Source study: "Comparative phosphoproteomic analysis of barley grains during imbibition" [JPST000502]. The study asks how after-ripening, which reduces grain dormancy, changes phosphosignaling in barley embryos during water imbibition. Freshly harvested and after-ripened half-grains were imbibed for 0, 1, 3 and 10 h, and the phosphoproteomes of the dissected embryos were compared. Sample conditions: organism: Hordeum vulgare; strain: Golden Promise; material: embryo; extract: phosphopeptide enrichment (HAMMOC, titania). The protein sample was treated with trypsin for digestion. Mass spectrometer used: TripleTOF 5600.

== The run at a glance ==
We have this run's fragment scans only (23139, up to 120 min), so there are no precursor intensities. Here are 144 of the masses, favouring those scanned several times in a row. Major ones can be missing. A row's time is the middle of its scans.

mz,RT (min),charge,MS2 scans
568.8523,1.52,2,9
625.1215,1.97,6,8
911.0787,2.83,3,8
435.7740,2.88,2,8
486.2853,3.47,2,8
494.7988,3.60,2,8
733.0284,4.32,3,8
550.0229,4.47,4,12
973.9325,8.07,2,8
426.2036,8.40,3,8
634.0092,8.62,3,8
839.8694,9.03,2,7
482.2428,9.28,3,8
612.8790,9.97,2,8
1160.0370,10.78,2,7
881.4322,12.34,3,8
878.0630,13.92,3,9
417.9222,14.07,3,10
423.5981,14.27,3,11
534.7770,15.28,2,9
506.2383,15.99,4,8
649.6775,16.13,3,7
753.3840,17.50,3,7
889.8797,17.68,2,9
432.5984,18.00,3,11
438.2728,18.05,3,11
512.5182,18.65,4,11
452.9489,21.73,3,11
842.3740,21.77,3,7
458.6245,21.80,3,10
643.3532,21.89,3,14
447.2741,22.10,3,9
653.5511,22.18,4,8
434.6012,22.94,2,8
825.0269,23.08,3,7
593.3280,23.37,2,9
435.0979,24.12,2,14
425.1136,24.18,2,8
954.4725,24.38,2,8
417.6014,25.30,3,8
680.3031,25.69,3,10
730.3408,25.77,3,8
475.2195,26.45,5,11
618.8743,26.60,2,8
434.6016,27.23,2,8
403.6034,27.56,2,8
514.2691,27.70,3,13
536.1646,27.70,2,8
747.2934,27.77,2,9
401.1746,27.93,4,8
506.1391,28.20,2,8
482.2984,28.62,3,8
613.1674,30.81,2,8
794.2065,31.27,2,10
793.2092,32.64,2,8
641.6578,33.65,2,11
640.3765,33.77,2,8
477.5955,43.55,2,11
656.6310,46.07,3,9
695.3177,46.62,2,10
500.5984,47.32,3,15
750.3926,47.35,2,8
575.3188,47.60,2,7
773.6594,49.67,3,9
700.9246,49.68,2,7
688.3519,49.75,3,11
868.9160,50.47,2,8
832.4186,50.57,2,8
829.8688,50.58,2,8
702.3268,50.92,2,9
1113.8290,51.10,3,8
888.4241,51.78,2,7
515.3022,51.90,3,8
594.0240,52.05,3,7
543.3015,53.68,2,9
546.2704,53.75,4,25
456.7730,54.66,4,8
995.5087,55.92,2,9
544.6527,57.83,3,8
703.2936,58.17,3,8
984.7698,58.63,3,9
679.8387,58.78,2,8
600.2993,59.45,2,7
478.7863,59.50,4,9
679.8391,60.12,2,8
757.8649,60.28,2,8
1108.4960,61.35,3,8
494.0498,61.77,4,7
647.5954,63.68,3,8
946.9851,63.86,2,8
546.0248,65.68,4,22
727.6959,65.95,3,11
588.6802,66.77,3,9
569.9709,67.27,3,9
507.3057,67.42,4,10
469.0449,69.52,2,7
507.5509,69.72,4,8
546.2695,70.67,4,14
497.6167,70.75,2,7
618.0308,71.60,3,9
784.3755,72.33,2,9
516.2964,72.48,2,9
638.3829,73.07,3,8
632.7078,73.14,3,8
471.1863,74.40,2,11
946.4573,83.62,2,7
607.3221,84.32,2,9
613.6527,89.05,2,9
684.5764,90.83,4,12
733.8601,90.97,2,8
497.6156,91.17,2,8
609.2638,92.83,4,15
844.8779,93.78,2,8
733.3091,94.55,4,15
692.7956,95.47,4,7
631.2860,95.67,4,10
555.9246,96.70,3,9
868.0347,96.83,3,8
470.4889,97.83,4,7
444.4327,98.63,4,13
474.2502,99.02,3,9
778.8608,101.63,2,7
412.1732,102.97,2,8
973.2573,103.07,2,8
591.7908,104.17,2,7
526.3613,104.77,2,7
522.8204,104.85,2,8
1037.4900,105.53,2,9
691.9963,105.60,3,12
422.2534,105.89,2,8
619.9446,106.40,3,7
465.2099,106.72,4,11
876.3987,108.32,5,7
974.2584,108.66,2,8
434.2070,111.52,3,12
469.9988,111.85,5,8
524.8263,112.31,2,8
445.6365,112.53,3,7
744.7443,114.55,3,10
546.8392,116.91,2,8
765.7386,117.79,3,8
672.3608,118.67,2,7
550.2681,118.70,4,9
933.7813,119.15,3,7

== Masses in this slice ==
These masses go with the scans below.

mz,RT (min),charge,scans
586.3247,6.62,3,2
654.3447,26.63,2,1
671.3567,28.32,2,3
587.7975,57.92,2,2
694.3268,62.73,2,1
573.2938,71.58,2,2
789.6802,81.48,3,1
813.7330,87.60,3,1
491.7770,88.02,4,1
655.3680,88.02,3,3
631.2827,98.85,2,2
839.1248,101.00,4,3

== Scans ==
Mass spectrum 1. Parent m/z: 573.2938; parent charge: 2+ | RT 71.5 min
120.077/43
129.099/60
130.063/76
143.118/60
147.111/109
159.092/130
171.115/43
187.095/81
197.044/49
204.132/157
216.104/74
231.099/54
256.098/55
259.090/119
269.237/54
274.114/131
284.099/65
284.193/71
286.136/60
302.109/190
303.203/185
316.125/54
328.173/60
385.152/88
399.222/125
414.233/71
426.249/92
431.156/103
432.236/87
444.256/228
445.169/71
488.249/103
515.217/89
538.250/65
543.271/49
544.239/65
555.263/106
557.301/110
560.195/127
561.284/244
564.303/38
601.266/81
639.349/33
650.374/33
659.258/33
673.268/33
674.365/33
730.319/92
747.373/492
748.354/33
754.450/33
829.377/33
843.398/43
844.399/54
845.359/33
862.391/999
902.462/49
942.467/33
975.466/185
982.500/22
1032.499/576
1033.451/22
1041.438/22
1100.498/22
Ranked matches:
  LGIDWEEVGK - 0.99
Fragment ions:
120.077/43 "unknown"
129.099/60 "unknown"
130.063/76 "unknown"
143.118/60 "a2"
147.111/109 "y1"
159.092/130 "immonium W"
171.115/43 "b2"
187.095/81 "unknown"
197.044/49 "unknown"
204.132/157 "y2"
216.104/74 "unknown"
231.099/54 "internal EE-28"
256.098/55 "unknown"
259.090/119 "internal EE"
269.237/54 "unknown"
274.114/131 "unknown"
284.099/65 "unknown"
284.193/71 "b3"
286.136/60 "unknown"
302.109/190 "unknown"
303.203/185 "y3"
316.125/54 "unknown"
328.173/60 "unknown"
385.152/88 "unknown"
399.222/125 "b4"
414.233/71 "y4-18"
426.249/92 "unknown"
431.156/103 "internal DWE"
432.236/87 "unknown"
444.256/228 "unknown"
445.169/71 "internal WEE"
488.249/103 "y8^2"
515.217/89 "unknown"
538.250/65 "unknown"
543.271/49 "y5-18"
544.239/65 "internal IDWE"
555.263/106 "unknown"
557.301/110 "unknown"
560.195/127 "internal DWEE"
561.284/244 "y5"
564.303/38 "unknown"
601.266/81 "unknown"
639.349/33 "unknown"
650.374/33 "unknown"
659.258/33 "unknown"
673.268/33 "unknown"
674.365/33 "unknown"
730.319/92 "unknown"
747.373/492 "y6"
748.354/33 "unknown"
754.450/33 "unknown"
829.377/33 "unknown"
843.398/43 "b7"
844.399/54 "y7-18"
845.359/33 "y7-17"
862.391/999 "y7"
902.462/49 "unknown"
942.467/33 "b8"
975.466/185 "y8"
982.500/22 "unknown"
1032.499/576 "y9"
1033.451/22 "unknown"
1041.438/22 "unknown"
1100.498/22 "unknown"

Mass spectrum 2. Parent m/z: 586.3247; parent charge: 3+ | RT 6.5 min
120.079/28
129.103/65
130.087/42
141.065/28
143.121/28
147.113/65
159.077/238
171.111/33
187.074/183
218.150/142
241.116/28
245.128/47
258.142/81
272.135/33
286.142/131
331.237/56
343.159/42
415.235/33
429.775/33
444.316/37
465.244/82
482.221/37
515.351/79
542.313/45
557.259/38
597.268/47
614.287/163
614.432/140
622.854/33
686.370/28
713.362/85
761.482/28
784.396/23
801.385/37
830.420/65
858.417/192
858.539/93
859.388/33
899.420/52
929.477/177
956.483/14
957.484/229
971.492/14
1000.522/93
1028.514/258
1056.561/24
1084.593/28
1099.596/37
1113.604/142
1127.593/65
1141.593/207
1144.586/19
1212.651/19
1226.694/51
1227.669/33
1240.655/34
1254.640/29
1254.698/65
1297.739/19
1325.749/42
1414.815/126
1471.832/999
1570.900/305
Ranked matches:
  DAVGGLDRDPFVALLAK - 0.99
Fragment ions:
120.079/28 "immonium F"
129.103/65 "y1-18"
130.087/42 "y1-17"
141.065/28 "unknown"
143.121/28 "unknown"
147.113/65 "y1"
159.077/238 "a2"
171.111/33 "unknown"
187.074/183 "b2"
218.150/142 "y2"
241.116/28 "unknown"
245.128/47 "internal PF"
258.142/81 "a3"
272.135/33 "internal DR"
286.142/131 "b3"
331.237/56 "y3"
343.159/42 "b4"
415.235/33 "internal PFVA"
429.775/33 "y8^2"
444.316/37 "y4"
465.244/82 "unknown"
482.221/37 "unknown"
515.351/79 "y5"
542.313/45 "unknown"
557.259/38 "unknown"
597.268/47 "unknown"
614.287/163 "unknown"
614.432/140 "y6"
622.854/33 "y11^2"
686.370/28 "unknown"
713.362/85 "unknown"
761.482/28 "y7"
784.396/23 "b8"
801.385/37 "unknown"
830.420/65 "unknown"
858.417/192 "unknown"
858.539/93 "y8"
859.388/33 "unknown"
899.420/52 "b9"
929.477/177 "unknown"
956.483/14 "unknown"
957.484/229 "unknown"
971.492/14 "unknown"
1000.522/93 "unknown"
1028.514/258 "unknown"
1056.561/24 "unknown"
1084.593/28 "unknown"
1099.596/37 "unknown"
1113.604/142 "unknown"
1127.593/65 "unknown"
1141.593/207 "unknown"
1144.586/19 "unknown"
1212.651/19 "unknown"
1226.694/51 "y11-18"
1227.669/33 "y11-17"
1240.655/34 "unknown"
1254.640/29 "unknown"
1254.698/65 "unknown"
1297.739/19 "unknown"
1325.749/42 "unknown"
1414.815/126 "y13"
1471.832/999 "y14"
1570.900/305 "y15"

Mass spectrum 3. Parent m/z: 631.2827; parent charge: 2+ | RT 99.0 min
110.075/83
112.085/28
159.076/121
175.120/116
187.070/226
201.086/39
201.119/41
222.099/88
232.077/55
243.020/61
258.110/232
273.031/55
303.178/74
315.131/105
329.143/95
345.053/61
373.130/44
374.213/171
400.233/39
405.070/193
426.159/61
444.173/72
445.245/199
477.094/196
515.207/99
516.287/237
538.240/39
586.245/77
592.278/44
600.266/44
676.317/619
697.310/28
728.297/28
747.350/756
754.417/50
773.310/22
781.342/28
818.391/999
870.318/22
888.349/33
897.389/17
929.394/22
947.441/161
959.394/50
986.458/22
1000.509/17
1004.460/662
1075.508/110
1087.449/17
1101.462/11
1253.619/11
Ranked matches:
  DAAGEAAC[Carbamidomethyl]AAAGAR - 0.99
Fragment ions:
110.075/83 "unknown"
112.085/28 "immonium R-17"
159.076/121 "a2"
175.120/116 "y1"
187.070/226 "b2"
201.086/39 "internal EA"
201.119/41 "unknown"
222.099/88 "unknown"
232.077/55 "internal AC[Carbamidomethyl]"
243.020/61 "unknown"
258.110/232 "b3"
273.031/55 "unknown"
303.178/74 "y3"
315.131/105 "b4"
329.143/95 "internal AAGE"
345.053/61 "unknown"
373.130/44 "unknown"
374.213/171 "y4"
400.233/39 "unknown"
405.070/193 "unknown"
426.159/61 "b5-18"
444.173/72 "b5"
445.245/199 "y5"
477.094/196 "unknown"
515.207/99 "b6"
516.287/237 "y6"
538.240/39 "y12^2"
586.245/77 "b7"
592.278/44 "unknown"
600.266/44 "unknown"
676.317/619 "y7"
697.310/28 "unknown"
728.297/28 "unknown"
747.350/756 "y8"
754.417/50 "unknown"
773.310/22 "unknown"
781.342/28 "unknown"
818.391/999 "y9"
870.318/22 "unknown"
888.349/33 "b10"
897.389/17 "unknown"
929.394/22 "unknown"
947.441/161 "y10"
959.394/50 "b11"
986.458/22 "y11-18"
1000.509/17 "unknown"
1004.460/662 "y11"
1075.508/110 "y12"
1087.449/17 "b13"
1101.462/11 "unknown"
1253.619/11 "unknown"

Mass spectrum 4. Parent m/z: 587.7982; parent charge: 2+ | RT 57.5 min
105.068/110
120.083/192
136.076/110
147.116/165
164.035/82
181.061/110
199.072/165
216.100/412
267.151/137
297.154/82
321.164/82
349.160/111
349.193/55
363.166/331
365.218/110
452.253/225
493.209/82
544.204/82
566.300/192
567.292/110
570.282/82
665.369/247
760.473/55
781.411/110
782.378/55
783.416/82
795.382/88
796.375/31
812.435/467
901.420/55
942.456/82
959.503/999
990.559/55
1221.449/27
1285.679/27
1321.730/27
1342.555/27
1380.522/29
Ranked matches:
  SQFFVNSFAK - 0.99
Fragment ions:
105.068/110 "unknown"
120.083/192 "immonium F"
136.076/110 "unknown"
147.116/165 "y1"
164.035/82 "unknown"
181.061/110 "unknown"
199.072/165 "b2-17"
216.100/412 "b2"
267.151/137 "unknown"
297.154/82 "unknown"
321.164/82 "unknown"
349.160/111 "unknown"
349.193/55 "unknown"
363.166/331 "b3"
365.218/110 "y3"
452.253/225 "y4"
493.209/82 "b4-17"
544.204/82 "unknown"
566.300/192 "y5"
567.292/110 "unknown"
570.282/82 "unknown"
665.369/247 "y6"
760.473/55 "unknown"
781.411/110 "unknown"
782.378/55 "unknown"
783.416/82 "unknown"
795.382/88 "unknown"
796.375/31 "unknown"
812.435/467 "y7"
901.420/55 "unknown"
942.456/82 "y8-17"
959.503/999 "y8"
990.559/55 "unknown"
1221.449/27 "unknown"
1285.679/27 "unknown"
1321.730/27 "unknown"
1342.555/27 "unknown"
1380.522/29 "unknown"

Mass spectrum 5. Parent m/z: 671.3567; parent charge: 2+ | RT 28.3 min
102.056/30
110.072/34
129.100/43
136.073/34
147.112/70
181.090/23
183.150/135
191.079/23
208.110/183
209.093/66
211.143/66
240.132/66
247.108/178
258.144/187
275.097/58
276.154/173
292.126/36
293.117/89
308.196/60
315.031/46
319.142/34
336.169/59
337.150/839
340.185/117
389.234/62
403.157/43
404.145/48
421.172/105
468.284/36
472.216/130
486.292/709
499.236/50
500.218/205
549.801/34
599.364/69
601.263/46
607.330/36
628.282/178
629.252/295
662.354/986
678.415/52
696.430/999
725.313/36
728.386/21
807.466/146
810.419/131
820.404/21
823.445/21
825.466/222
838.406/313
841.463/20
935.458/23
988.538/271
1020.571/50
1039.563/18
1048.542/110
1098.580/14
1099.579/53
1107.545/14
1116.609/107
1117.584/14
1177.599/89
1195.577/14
Ranked matches:
  QPQYEPLPIEK - 0.99
Fragment ions:
102.056/30 "immonium E"
110.072/34 "unknown"
129.100/43 "unknown"
136.073/34 "immonium Y"
147.112/70 "y1"
181.090/23 "unknown"
183.150/135 "internal PL-28"
191.079/23 "unknown"
208.110/183 "b2-18"
209.093/66 "b2-17"
211.143/66 "internal PL"
240.132/66 "unknown"
247.108/178 "unknown"
258.144/187 "y2-18"
275.097/58 "unknown"
276.154/173 "y2"
292.126/36 "internal QY"
293.117/89 "unknown"
308.196/60 "internal PLP"
315.031/46 "unknown"
319.142/34 "unknown"
336.169/59 "b3-18"
337.150/839 "b3-17"
340.185/117 "internal EPL"
389.234/62 "y3"
403.157/43 "internal QYE-18"
404.145/48 "unknown"
421.172/105 "internal QYE"
468.284/36 "y4-18"
472.216/130 "unknown"
486.292/709 "y4"
499.236/50 "b4-18"
500.218/205 "b4-17"
549.801/34 "y9-18^2"
599.364/69 "unknown"
601.263/46 "unknown"
607.330/36 "y10^2"
628.282/178 "b5-18"
629.252/295 "b5-17"
662.354/986 "precursor-18^2"
678.415/52 "y6-18"
696.430/999 "y6"
725.313/36 "b6-18"
728.386/21 "unknown"
807.466/146 "y7-18"
810.419/131 "unknown"
820.404/21 "unknown"
823.445/21 "unknown"
825.466/222 "y7"
838.406/313 "b7-18"
841.463/20 "unknown"
935.458/23 "b8-18"
988.538/271 "y8"
1020.571/50 "unknown"
1039.563/18 "unknown"
1048.542/110 "b9-18"
1098.580/14 "y9-18"
1099.579/53 "y9-17"
1107.545/14 "unknown"
1116.609/107 "y9"
1117.584/14 "unknown"
1177.599/89 "b10-18"
1195.577/14 "b10"

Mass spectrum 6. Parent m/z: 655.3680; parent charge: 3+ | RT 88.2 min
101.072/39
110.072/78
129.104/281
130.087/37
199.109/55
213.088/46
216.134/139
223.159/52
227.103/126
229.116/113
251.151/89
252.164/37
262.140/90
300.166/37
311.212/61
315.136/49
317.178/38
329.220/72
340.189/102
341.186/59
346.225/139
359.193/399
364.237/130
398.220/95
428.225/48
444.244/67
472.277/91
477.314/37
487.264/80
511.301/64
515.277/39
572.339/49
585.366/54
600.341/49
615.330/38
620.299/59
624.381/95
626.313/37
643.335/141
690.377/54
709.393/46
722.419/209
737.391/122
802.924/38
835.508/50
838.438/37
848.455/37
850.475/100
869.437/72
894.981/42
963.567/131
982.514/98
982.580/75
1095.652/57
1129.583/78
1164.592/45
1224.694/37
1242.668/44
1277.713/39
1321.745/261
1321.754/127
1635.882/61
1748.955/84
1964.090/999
Ranked matches:
  SKLDAQPELFIHIIPDK - 0.99
Fragment ions:
101.072/39 "immonium Q"
110.072/78 "immonium H"
129.104/281 "y1-18"
130.087/37 "y1-17"
199.109/55 "b2-17"
213.088/46 "unknown"
216.134/139 "b2"
223.159/52 "unknown"
227.103/126 "unknown"
229.116/113 "unknown"
251.151/89 "unknown"
252.164/37 "unknown"
262.140/90 "y2"
300.166/37 "unknown"
311.212/61 "b3-18"
315.136/49 "unknown"
317.178/38 "unknown"
329.220/72 "b3"
340.189/102 "internal PEL"
341.186/59 "y3-18"
346.225/139 "unknown"
359.193/399 "y3"
364.237/130 "internal IHI"
398.220/95 "internal FIH"
428.225/48 "unknown"
444.244/67 "b4"
472.277/91 "y4"
477.314/37 "internal IHII"
487.264/80 "unknown"
511.301/64 "internal LFIH"
515.277/39 "b5"
572.339/49 "unknown"
585.366/54 "y5"
600.341/49 "internal PELFI"
615.330/38 "unknown"
620.299/59 "unknown"
624.381/95 "unknown"
626.313/37 "b6-17"
643.335/141 "b6"
690.377/54 "b12^2"
709.393/46 "unknown"
722.419/209 "y6"
737.391/122 "unknown"
802.924/38 "unknown"
835.508/50 "y7"
838.438/37 "unknown"
848.455/37 "unknown"
850.475/100 "unknown"
869.437/72 "b8"
894.981/42 "unknown"
963.567/131 "unknown"
982.514/98 "b9"
982.580/75 "y8"
1095.652/57 "y9"
1129.583/78 "b10"
1164.592/45 "unknown"
1224.694/37 "y10"
1242.668/44 "b11"
1277.713/39 "unknown"
1321.745/261 "unknown"
1321.754/127 "y11"
1635.882/61 "y14"
1748.955/84 "y15"
1964.090/999 "precursor"

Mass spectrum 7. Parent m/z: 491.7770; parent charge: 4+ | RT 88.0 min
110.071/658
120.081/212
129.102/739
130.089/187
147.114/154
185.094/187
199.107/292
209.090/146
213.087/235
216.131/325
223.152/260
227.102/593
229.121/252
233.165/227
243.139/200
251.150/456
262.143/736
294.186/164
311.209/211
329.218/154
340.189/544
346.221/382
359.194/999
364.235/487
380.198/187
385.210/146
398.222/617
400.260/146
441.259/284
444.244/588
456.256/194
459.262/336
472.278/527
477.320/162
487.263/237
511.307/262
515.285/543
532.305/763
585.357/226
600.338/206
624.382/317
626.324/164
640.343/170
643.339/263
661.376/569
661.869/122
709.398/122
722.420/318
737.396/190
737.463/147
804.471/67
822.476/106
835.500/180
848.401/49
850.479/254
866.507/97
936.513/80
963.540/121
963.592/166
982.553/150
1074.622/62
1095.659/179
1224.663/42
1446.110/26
The same neutral mass as scan 6, in a different charge state and at about the same time. Recurring here: scan 6's b6, y2, y3, y4, y5, y6, y7 and y9.
Ranked matches:
  SKLDAQPELFIHIIPDK - 0.99
Fragment ions:
110.071/658 "immonium H"
120.081/212 "immonium F"
129.102/739 "y1-18"
130.089/187 "unknown"
147.114/154 "y1"
185.094/187 "internal PD-28"
199.107/292 "b2-17"
209.090/146 "unknown"
213.087/235 "internal PD"
216.131/325 "b2"
223.152/260 "unknown"
227.102/593 "internal PE"
229.121/252 "unknown"
233.165/227 "unknown"
243.139/200 "unknown"
251.150/456 "internal IH"
262.143/736 "y2"
294.186/164 "unknown"
311.209/211 "b3-18"
329.218/154 "b3"
340.189/544 "internal PEL"
346.221/382 "unknown"
359.194/999 "y3"
364.235/487 "internal IHI"
380.198/187 "unknown"
385.210/146 "unknown"
398.222/617 "internal FIH"
400.260/146 "unknown"
441.259/284 "y11^3"
444.244/588 "b4"
456.256/194 "unknown"
459.262/336 "unknown"
472.278/527 "y4"
477.320/162 "internal IHII"
487.263/237 "unknown"
511.307/262 "unknown"
515.285/543 "b5"
532.305/763 "unknown"
585.357/226 "y5"
600.338/206 "internal PELFI"
624.382/317 "unknown"
626.324/164 "b6-17"
640.343/170 "unknown"
643.339/263 "b6"
661.376/569 "y11^2"
661.869/122 "unknown"
709.398/122 "unknown"
722.420/318 "y6"
737.396/190 "internal PELFIH"
737.463/147 "unknown"
804.471/67 "unknown"
822.476/106 "unknown"
835.500/180 "y7"
848.401/49 "unknown"
850.479/254 "unknown"
866.507/97 "unknown"
936.513/80 "unknown"
963.540/121 "unknown"
963.592/166 "unknown"
982.553/150 "y8"
1074.622/62 "unknown"
1095.659/179 "y9"
1224.663/42 "b11-18"
1446.110/26 "unknown"

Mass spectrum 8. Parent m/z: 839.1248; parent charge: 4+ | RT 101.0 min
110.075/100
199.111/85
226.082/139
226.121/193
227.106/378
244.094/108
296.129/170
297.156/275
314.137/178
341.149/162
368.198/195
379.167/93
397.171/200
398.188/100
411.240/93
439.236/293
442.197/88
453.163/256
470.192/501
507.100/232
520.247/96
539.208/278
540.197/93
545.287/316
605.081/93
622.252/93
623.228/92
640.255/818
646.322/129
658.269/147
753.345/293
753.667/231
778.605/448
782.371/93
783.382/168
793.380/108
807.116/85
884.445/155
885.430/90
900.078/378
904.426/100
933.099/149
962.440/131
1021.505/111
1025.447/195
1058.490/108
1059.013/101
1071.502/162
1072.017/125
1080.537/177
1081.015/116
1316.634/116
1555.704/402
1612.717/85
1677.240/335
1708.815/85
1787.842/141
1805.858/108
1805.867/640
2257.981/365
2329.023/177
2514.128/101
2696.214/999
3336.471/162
Ranked matches:
  [Acetyl]-SNPESTPQAAAPSTS[Phospho]PPSHAGHTHTHTPLC[Carbamidomethyl]R - 0.75
  [Acetyl]-SNPESTPQAAAPS[Phospho]TSPPSHAGHTHTHTPLC[Carbamidomethyl]R - 0.20
  [Acetyl]-SNPESTPQAAAPST[Phospho]SPPSHAGHTHTHTPLC[Carbamidomethyl]R - 0.05
The peaks do not settle the modification site.
Fragment ions for the leading candidate:
110.075/100 "unknown"
199.111/85 "unknown"
226.082/139 "b2-18"
226.121/193 "internal PQ"
227.106/378 "unknown"
244.094/108 "b2"
296.129/170 "unknown"
297.156/275 "internal PQA"
314.137/178 "internal PES"
341.149/162 "b3"
368.198/195 "unknown"
379.167/93 "unknown"
397.171/200 "unknown"
398.188/100 "unknown"
411.240/93 "unknown"
439.236/293 "unknown"
442.197/88 "a4"
453.163/256 "b4-17"
470.192/501 "b4"
507.100/232 "unknown"
520.247/96 "unknown"
539.208/278 "b5-18"
540.197/93 "b5-17"
545.287/316 "y4"
605.081/93 "unknown"
622.252/93 "unknown"
623.228/92 "unknown"
640.255/818 "b6-18"
646.322/129 "y5"
658.269/147 "b6"
753.345/293 "y20^3"
753.667/231 "unknown"
778.605/448 "unknown"
782.371/93 "unknown"
783.382/168 "y6"
793.380/108 "unknown"
807.116/85 "unknown"
884.445/155 "y7"
885.430/90 "unknown"
900.078/378 "unknown"
904.426/100 "unknown"
933.099/149 "y26^3"
962.440/131 "unknown"
1021.505/111 "y8"
1025.447/195 "b10"
1058.490/108 "unknown"
1059.013/101 "unknown"
1071.502/162 "unknown"
1072.017/125 "unknown"
1080.537/177 "unknown"
1081.015/116 "unknown"
1316.634/116 "y11"
1555.704/402 "y29^2"
1612.717/85 "y30^2"
1677.240/335 "precursor^2"
1708.815/85 "y15"
1787.842/141 "y16-18"
1805.858/108 "y16"
1805.867/640 "unknown"
2257.981/365 "y20"
2329.023/177 "y21"
2514.128/101 "unknown"
2696.214/999 "y25"
3336.471/162 "unknown"

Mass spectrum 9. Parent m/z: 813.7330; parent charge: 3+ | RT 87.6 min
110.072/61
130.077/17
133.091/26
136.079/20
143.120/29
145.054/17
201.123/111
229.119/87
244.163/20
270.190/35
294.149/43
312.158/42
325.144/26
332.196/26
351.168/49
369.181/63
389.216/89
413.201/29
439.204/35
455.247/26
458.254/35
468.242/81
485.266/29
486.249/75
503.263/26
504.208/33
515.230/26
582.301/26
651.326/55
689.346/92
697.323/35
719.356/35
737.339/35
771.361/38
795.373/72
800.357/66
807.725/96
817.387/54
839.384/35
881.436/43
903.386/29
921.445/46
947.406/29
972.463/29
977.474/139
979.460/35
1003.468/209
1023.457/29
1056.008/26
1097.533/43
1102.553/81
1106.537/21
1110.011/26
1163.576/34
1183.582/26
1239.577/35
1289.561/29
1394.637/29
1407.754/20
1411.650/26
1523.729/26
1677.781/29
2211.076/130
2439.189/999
Ranked matches:
  EVTGVLYHEATHVWQWNGQGK - 0.99
Fragment ions:
110.072/61 "immonium H"
130.077/17 "unknown"
133.091/26 "unknown"
136.079/20 "unknown"
143.120/29 "unknown"
145.054/17 "unknown"
201.123/111 "a2"
229.119/87 "b2"
244.163/20 "unknown"
270.190/35 "unknown"
294.149/43 "unknown"
312.158/42 "b3-18"
325.144/26 "unknown"
332.196/26 "y3"
351.168/49 "unknown"
369.181/63 "b4-18"
389.216/89 "y4"
413.201/29 "unknown"
439.204/35 "unknown"
455.247/26 "unknown"
458.254/35 "unknown"
468.242/81 "b5-18"
485.266/29 "unknown"
486.249/75 "b5"
503.263/26 "y5"
504.208/33 "unknown"
515.230/26 "unknown"
582.301/26 "unknown"
651.326/55 "unknown"
689.346/92 "y6"
697.323/35 "unknown"
719.356/35 "unknown"
737.339/35 "unknown"
771.361/38 "unknown"
795.373/72 "unknown"
800.357/66 "y7-17"
807.725/96 "precursor-18^3"
817.387/54 "y7"
839.384/35 "y14^2"
881.436/43 "b8-18"
903.386/29 "unknown"
921.445/46 "unknown"
947.406/29 "unknown"
972.463/29 "unknown"
977.474/139 "y16^2"
979.460/35 "unknown"
1003.468/209 "y8"
1023.457/29 "unknown"
1056.008/26 "unknown"
1097.533/43 "y19-17^2"
1102.553/81 "y9"
1106.537/21 "unknown"
1110.011/26 "b19-17^2"
1163.576/34 "unknown"
1183.582/26 "unknown"
1239.577/35 "y10"
1289.561/29 "unknown"
1394.637/29 "y12-17"
1407.754/20 "unknown"
1411.650/26 "unknown"
1523.729/26 "y13-17"
1677.781/29 "y14"
2211.076/130 "y19"
2439.189/999 "precursor"

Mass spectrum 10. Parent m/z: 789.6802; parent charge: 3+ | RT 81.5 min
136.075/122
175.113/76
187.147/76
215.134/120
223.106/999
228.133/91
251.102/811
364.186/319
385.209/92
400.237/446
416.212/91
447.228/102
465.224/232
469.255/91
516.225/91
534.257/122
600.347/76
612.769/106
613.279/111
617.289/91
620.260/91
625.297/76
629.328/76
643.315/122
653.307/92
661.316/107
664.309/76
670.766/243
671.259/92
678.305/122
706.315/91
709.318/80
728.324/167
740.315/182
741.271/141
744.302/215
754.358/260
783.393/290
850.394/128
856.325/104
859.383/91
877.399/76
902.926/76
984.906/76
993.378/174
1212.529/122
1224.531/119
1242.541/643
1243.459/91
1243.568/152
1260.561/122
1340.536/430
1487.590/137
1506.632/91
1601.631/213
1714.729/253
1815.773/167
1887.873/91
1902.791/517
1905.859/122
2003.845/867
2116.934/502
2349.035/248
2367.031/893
Ranked matches:
  SYLTSTLNFPSYHDSSS[Phospho]PQR - 0.90
  SYLTSTLNFPSYHDS[Phospho]SSPQR - 0.05
The peaks do not settle the modification site.
Fragment ions for the leading candidate:
136.075/122 "immonium Y"
175.113/76 "unknown"
187.147/76 "unknown"
215.134/120 "unknown"
223.106/999 "a2"
228.133/91 "internal LN"
251.102/811 "b2"
364.186/319 "b3"
385.209/92 "unknown"
400.237/446 "y3"
416.212/91 "internal STLN"
447.228/102 "b4-18"
465.224/232 "unknown"
469.255/91 "y4-98"
516.225/91 "unknown"
534.257/122 "b5-18"
600.347/76 "unknown"
612.769/106 "unknown"
613.279/111 "unknown"
617.289/91 "unknown"
620.260/91 "unknown"
625.297/76 "unknown"
629.328/76 "unknown"
643.315/122 "y6-98"
653.307/92 "b6"
661.316/107 "unknown"
664.309/76 "unknown"
670.766/243 "y11^2"
671.259/92 "unknown"
678.305/122 "unknown"
706.315/91 "y18^3"
709.318/80 "unknown"
728.324/167 "unknown"
740.315/182 "unknown"
741.271/141 "unknown"
744.302/215 "y12^2"
754.358/260 "unknown"
783.393/290 "unknown"
850.394/128 "unknown"
856.325/104 "y7"
859.383/91 "unknown"
877.399/76 "unknown"
902.926/76 "y16-98^2"
984.906/76 "unknown"
993.378/174 "y8"
1212.529/122 "unknown"
1224.531/119 "unknown"
1242.541/643 "y11-98"
1243.459/91 "y10"
1243.568/152 "unknown"
1260.561/122 "unknown"
1340.536/430 "y11"
1487.590/137 "y12"
1506.632/91 "unknown"
1601.631/213 "y13"
1714.729/253 "y14"
1815.773/167 "y15"
1887.873/91 "unknown"
1902.791/517 "y16"
1905.859/122 "y17-98"
2003.845/867 "y17"
2116.934/502 "y18"
2349.035/248 "unknown"
2367.031/893 "precursor"

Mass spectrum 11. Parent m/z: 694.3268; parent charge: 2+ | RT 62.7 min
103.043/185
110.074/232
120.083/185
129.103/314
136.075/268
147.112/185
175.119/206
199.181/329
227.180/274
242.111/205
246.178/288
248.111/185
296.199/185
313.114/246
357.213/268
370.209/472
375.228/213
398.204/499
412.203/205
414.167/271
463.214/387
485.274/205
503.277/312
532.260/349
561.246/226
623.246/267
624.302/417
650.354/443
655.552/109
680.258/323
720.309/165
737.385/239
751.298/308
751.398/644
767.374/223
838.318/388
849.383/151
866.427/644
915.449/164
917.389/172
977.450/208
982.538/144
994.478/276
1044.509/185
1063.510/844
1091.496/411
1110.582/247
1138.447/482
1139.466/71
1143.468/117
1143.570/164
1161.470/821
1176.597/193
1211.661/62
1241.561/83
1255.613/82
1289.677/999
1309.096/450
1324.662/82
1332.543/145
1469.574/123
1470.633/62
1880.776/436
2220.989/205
Ranked matches:
  LLS[Phospho]QDTFQEVK - 0.99
Fragment ions:
103.043/185 "unknown"
110.074/232 "unknown"
120.083/185 "immonium F"
129.103/314 "y1-18"
136.075/268 "unknown"
147.112/185 "y1"
175.119/206 "unknown"
199.181/329 "a2"
227.180/274 "unknown"
242.111/205 "unknown"
246.178/288 "y2"
248.111/185 "unknown"
296.199/185 "b3-98"
313.114/246 "unknown"
357.213/268 "y3-18"
370.209/472 "unknown"
375.228/213 "y3"
398.204/499 "unknown"
412.203/205 "unknown"
414.167/271 "unknown"
463.214/387 "unknown"
485.274/205 "y4-18"
503.277/312 "y4"
532.260/349 "y9-98^2"
561.246/226 "unknown"
623.246/267 "unknown"
624.302/417 "unknown"
650.354/443 "y5"
655.552/109 "unknown"
680.258/323 "unknown"
720.309/165 "b6-18"
737.385/239 "unknown"
751.298/308 "unknown"
751.398/644 "y6"
767.374/223 "unknown"
838.318/388 "unknown"
849.383/151 "y7-17"
866.427/644 "y7"
915.449/164 "b8-98"
917.389/172 "unknown"
977.450/208 "y8-17"
982.538/144 "unknown"
994.478/276 "y8"
1044.509/185 "b9-98"
1063.510/844 "y9-98"
1091.496/411 "unknown"
1110.582/247 "unknown"
1138.447/482 "unknown"
1139.466/71 "unknown"
1143.468/117 "y9-18"
1143.570/164 "b10-98"
1161.470/821 "y9"
1176.597/193 "y10-98"
1211.661/62 "unknown"
1241.561/83 "b10"
1255.613/82 "unknown"
1289.677/999 "unknown"
1309.096/450 "unknown"
1324.662/82 "unknown"
1332.543/145 "unknown"
1469.574/123 "unknown"
1470.633/62 "unknown"
1880.776/436 "unknown"
2220.989/205 "unknown"

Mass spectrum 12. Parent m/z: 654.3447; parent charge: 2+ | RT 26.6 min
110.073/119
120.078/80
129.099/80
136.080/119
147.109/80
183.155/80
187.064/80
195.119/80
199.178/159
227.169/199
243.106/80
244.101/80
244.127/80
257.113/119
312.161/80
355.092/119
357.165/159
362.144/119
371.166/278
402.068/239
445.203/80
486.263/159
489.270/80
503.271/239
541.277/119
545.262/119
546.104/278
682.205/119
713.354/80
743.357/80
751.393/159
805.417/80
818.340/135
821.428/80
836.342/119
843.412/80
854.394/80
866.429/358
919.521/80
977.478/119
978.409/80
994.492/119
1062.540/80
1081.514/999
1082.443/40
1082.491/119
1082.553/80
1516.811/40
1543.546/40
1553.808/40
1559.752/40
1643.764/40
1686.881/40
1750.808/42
Relative to scan 11, the neutral mass is about 79.96 Da lighter. The peaks in common include that scan's y6, y7 and y8. Moved by the same mass: scan 11's y9 to 1081.514.
Ranked matches:
  LLSQDTFQEVK - 0.99
Fragment ions:
110.073/119 "unknown"
120.078/80 "immonium F"
129.099/80 "unknown"
136.080/119 "unknown"
147.109/80 "unknown"
183.155/80 "unknown"
187.064/80 "unknown"
195.119/80 "unknown"
199.178/159 "a2"
227.169/199 "unknown"
243.106/80 "unknown"
244.101/80 "unknown"
244.127/80 "unknown"
257.113/119 "unknown"
312.161/80 "unknown"
355.092/119 "unknown"
357.165/159 "unknown"
362.144/119 "unknown"
371.166/278 "unknown"
402.068/239 "unknown"
445.203/80 "unknown"
486.263/159 "y4-17"
489.270/80 "unknown"
503.271/239 "unknown"
541.277/119 "unknown"
545.262/119 "unknown"
546.104/278 "unknown"
682.205/119 "unknown"
713.354/80 "unknown"
743.357/80 "unknown"
751.393/159 "y6"
805.417/80 "b7"
818.340/135 "unknown"
821.428/80 "unknown"
836.342/119 "unknown"
843.412/80 "unknown"
854.394/80 "unknown"
866.429/358 "y7"
919.521/80 "unknown"
977.478/119 "unknown"
978.409/80 "unknown"
994.492/119 "y8"
1062.540/80 "unknown"
1081.514/999 "y9"
1082.443/40 "unknown"
1082.491/119 "unknown"
1082.553/80 "unknown"
1516.811/40 "unknown"
1543.546/40 "unknown"
1553.808/40 "unknown"
1559.752/40 "unknown"
1643.764/40 "unknown"
1686.881/40 "unknown"
1750.808/42 "unknown"

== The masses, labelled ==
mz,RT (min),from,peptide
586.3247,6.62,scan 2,DAVGGLDRDPFVALLAK
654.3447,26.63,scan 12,LLSQDTFQEVK
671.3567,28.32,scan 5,QPQYEPLPIEK
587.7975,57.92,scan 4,SQFFVNSFAK
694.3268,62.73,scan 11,LLS[Phospho]QDTFQEVK
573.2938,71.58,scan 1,LGIDWEEVGK
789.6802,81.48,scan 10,SYLTSTLNFPSYHDSSS[Phospho]PQR (site uncertain)
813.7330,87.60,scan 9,EVTGVLYHEATHVWQWNGQGK
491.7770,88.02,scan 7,SKLDAQPELFIHIIPDK
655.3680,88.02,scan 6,SKLDAQPELFIHIIPDK
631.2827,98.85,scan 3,DAAGEAAC[Carbamidomethyl]AAAGAR
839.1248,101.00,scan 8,[Acetyl]-SNPESTPQAAAPSTS[Phospho]PPSHAGHTHTHTPLC[Carbamidomethyl]R (site uncertain)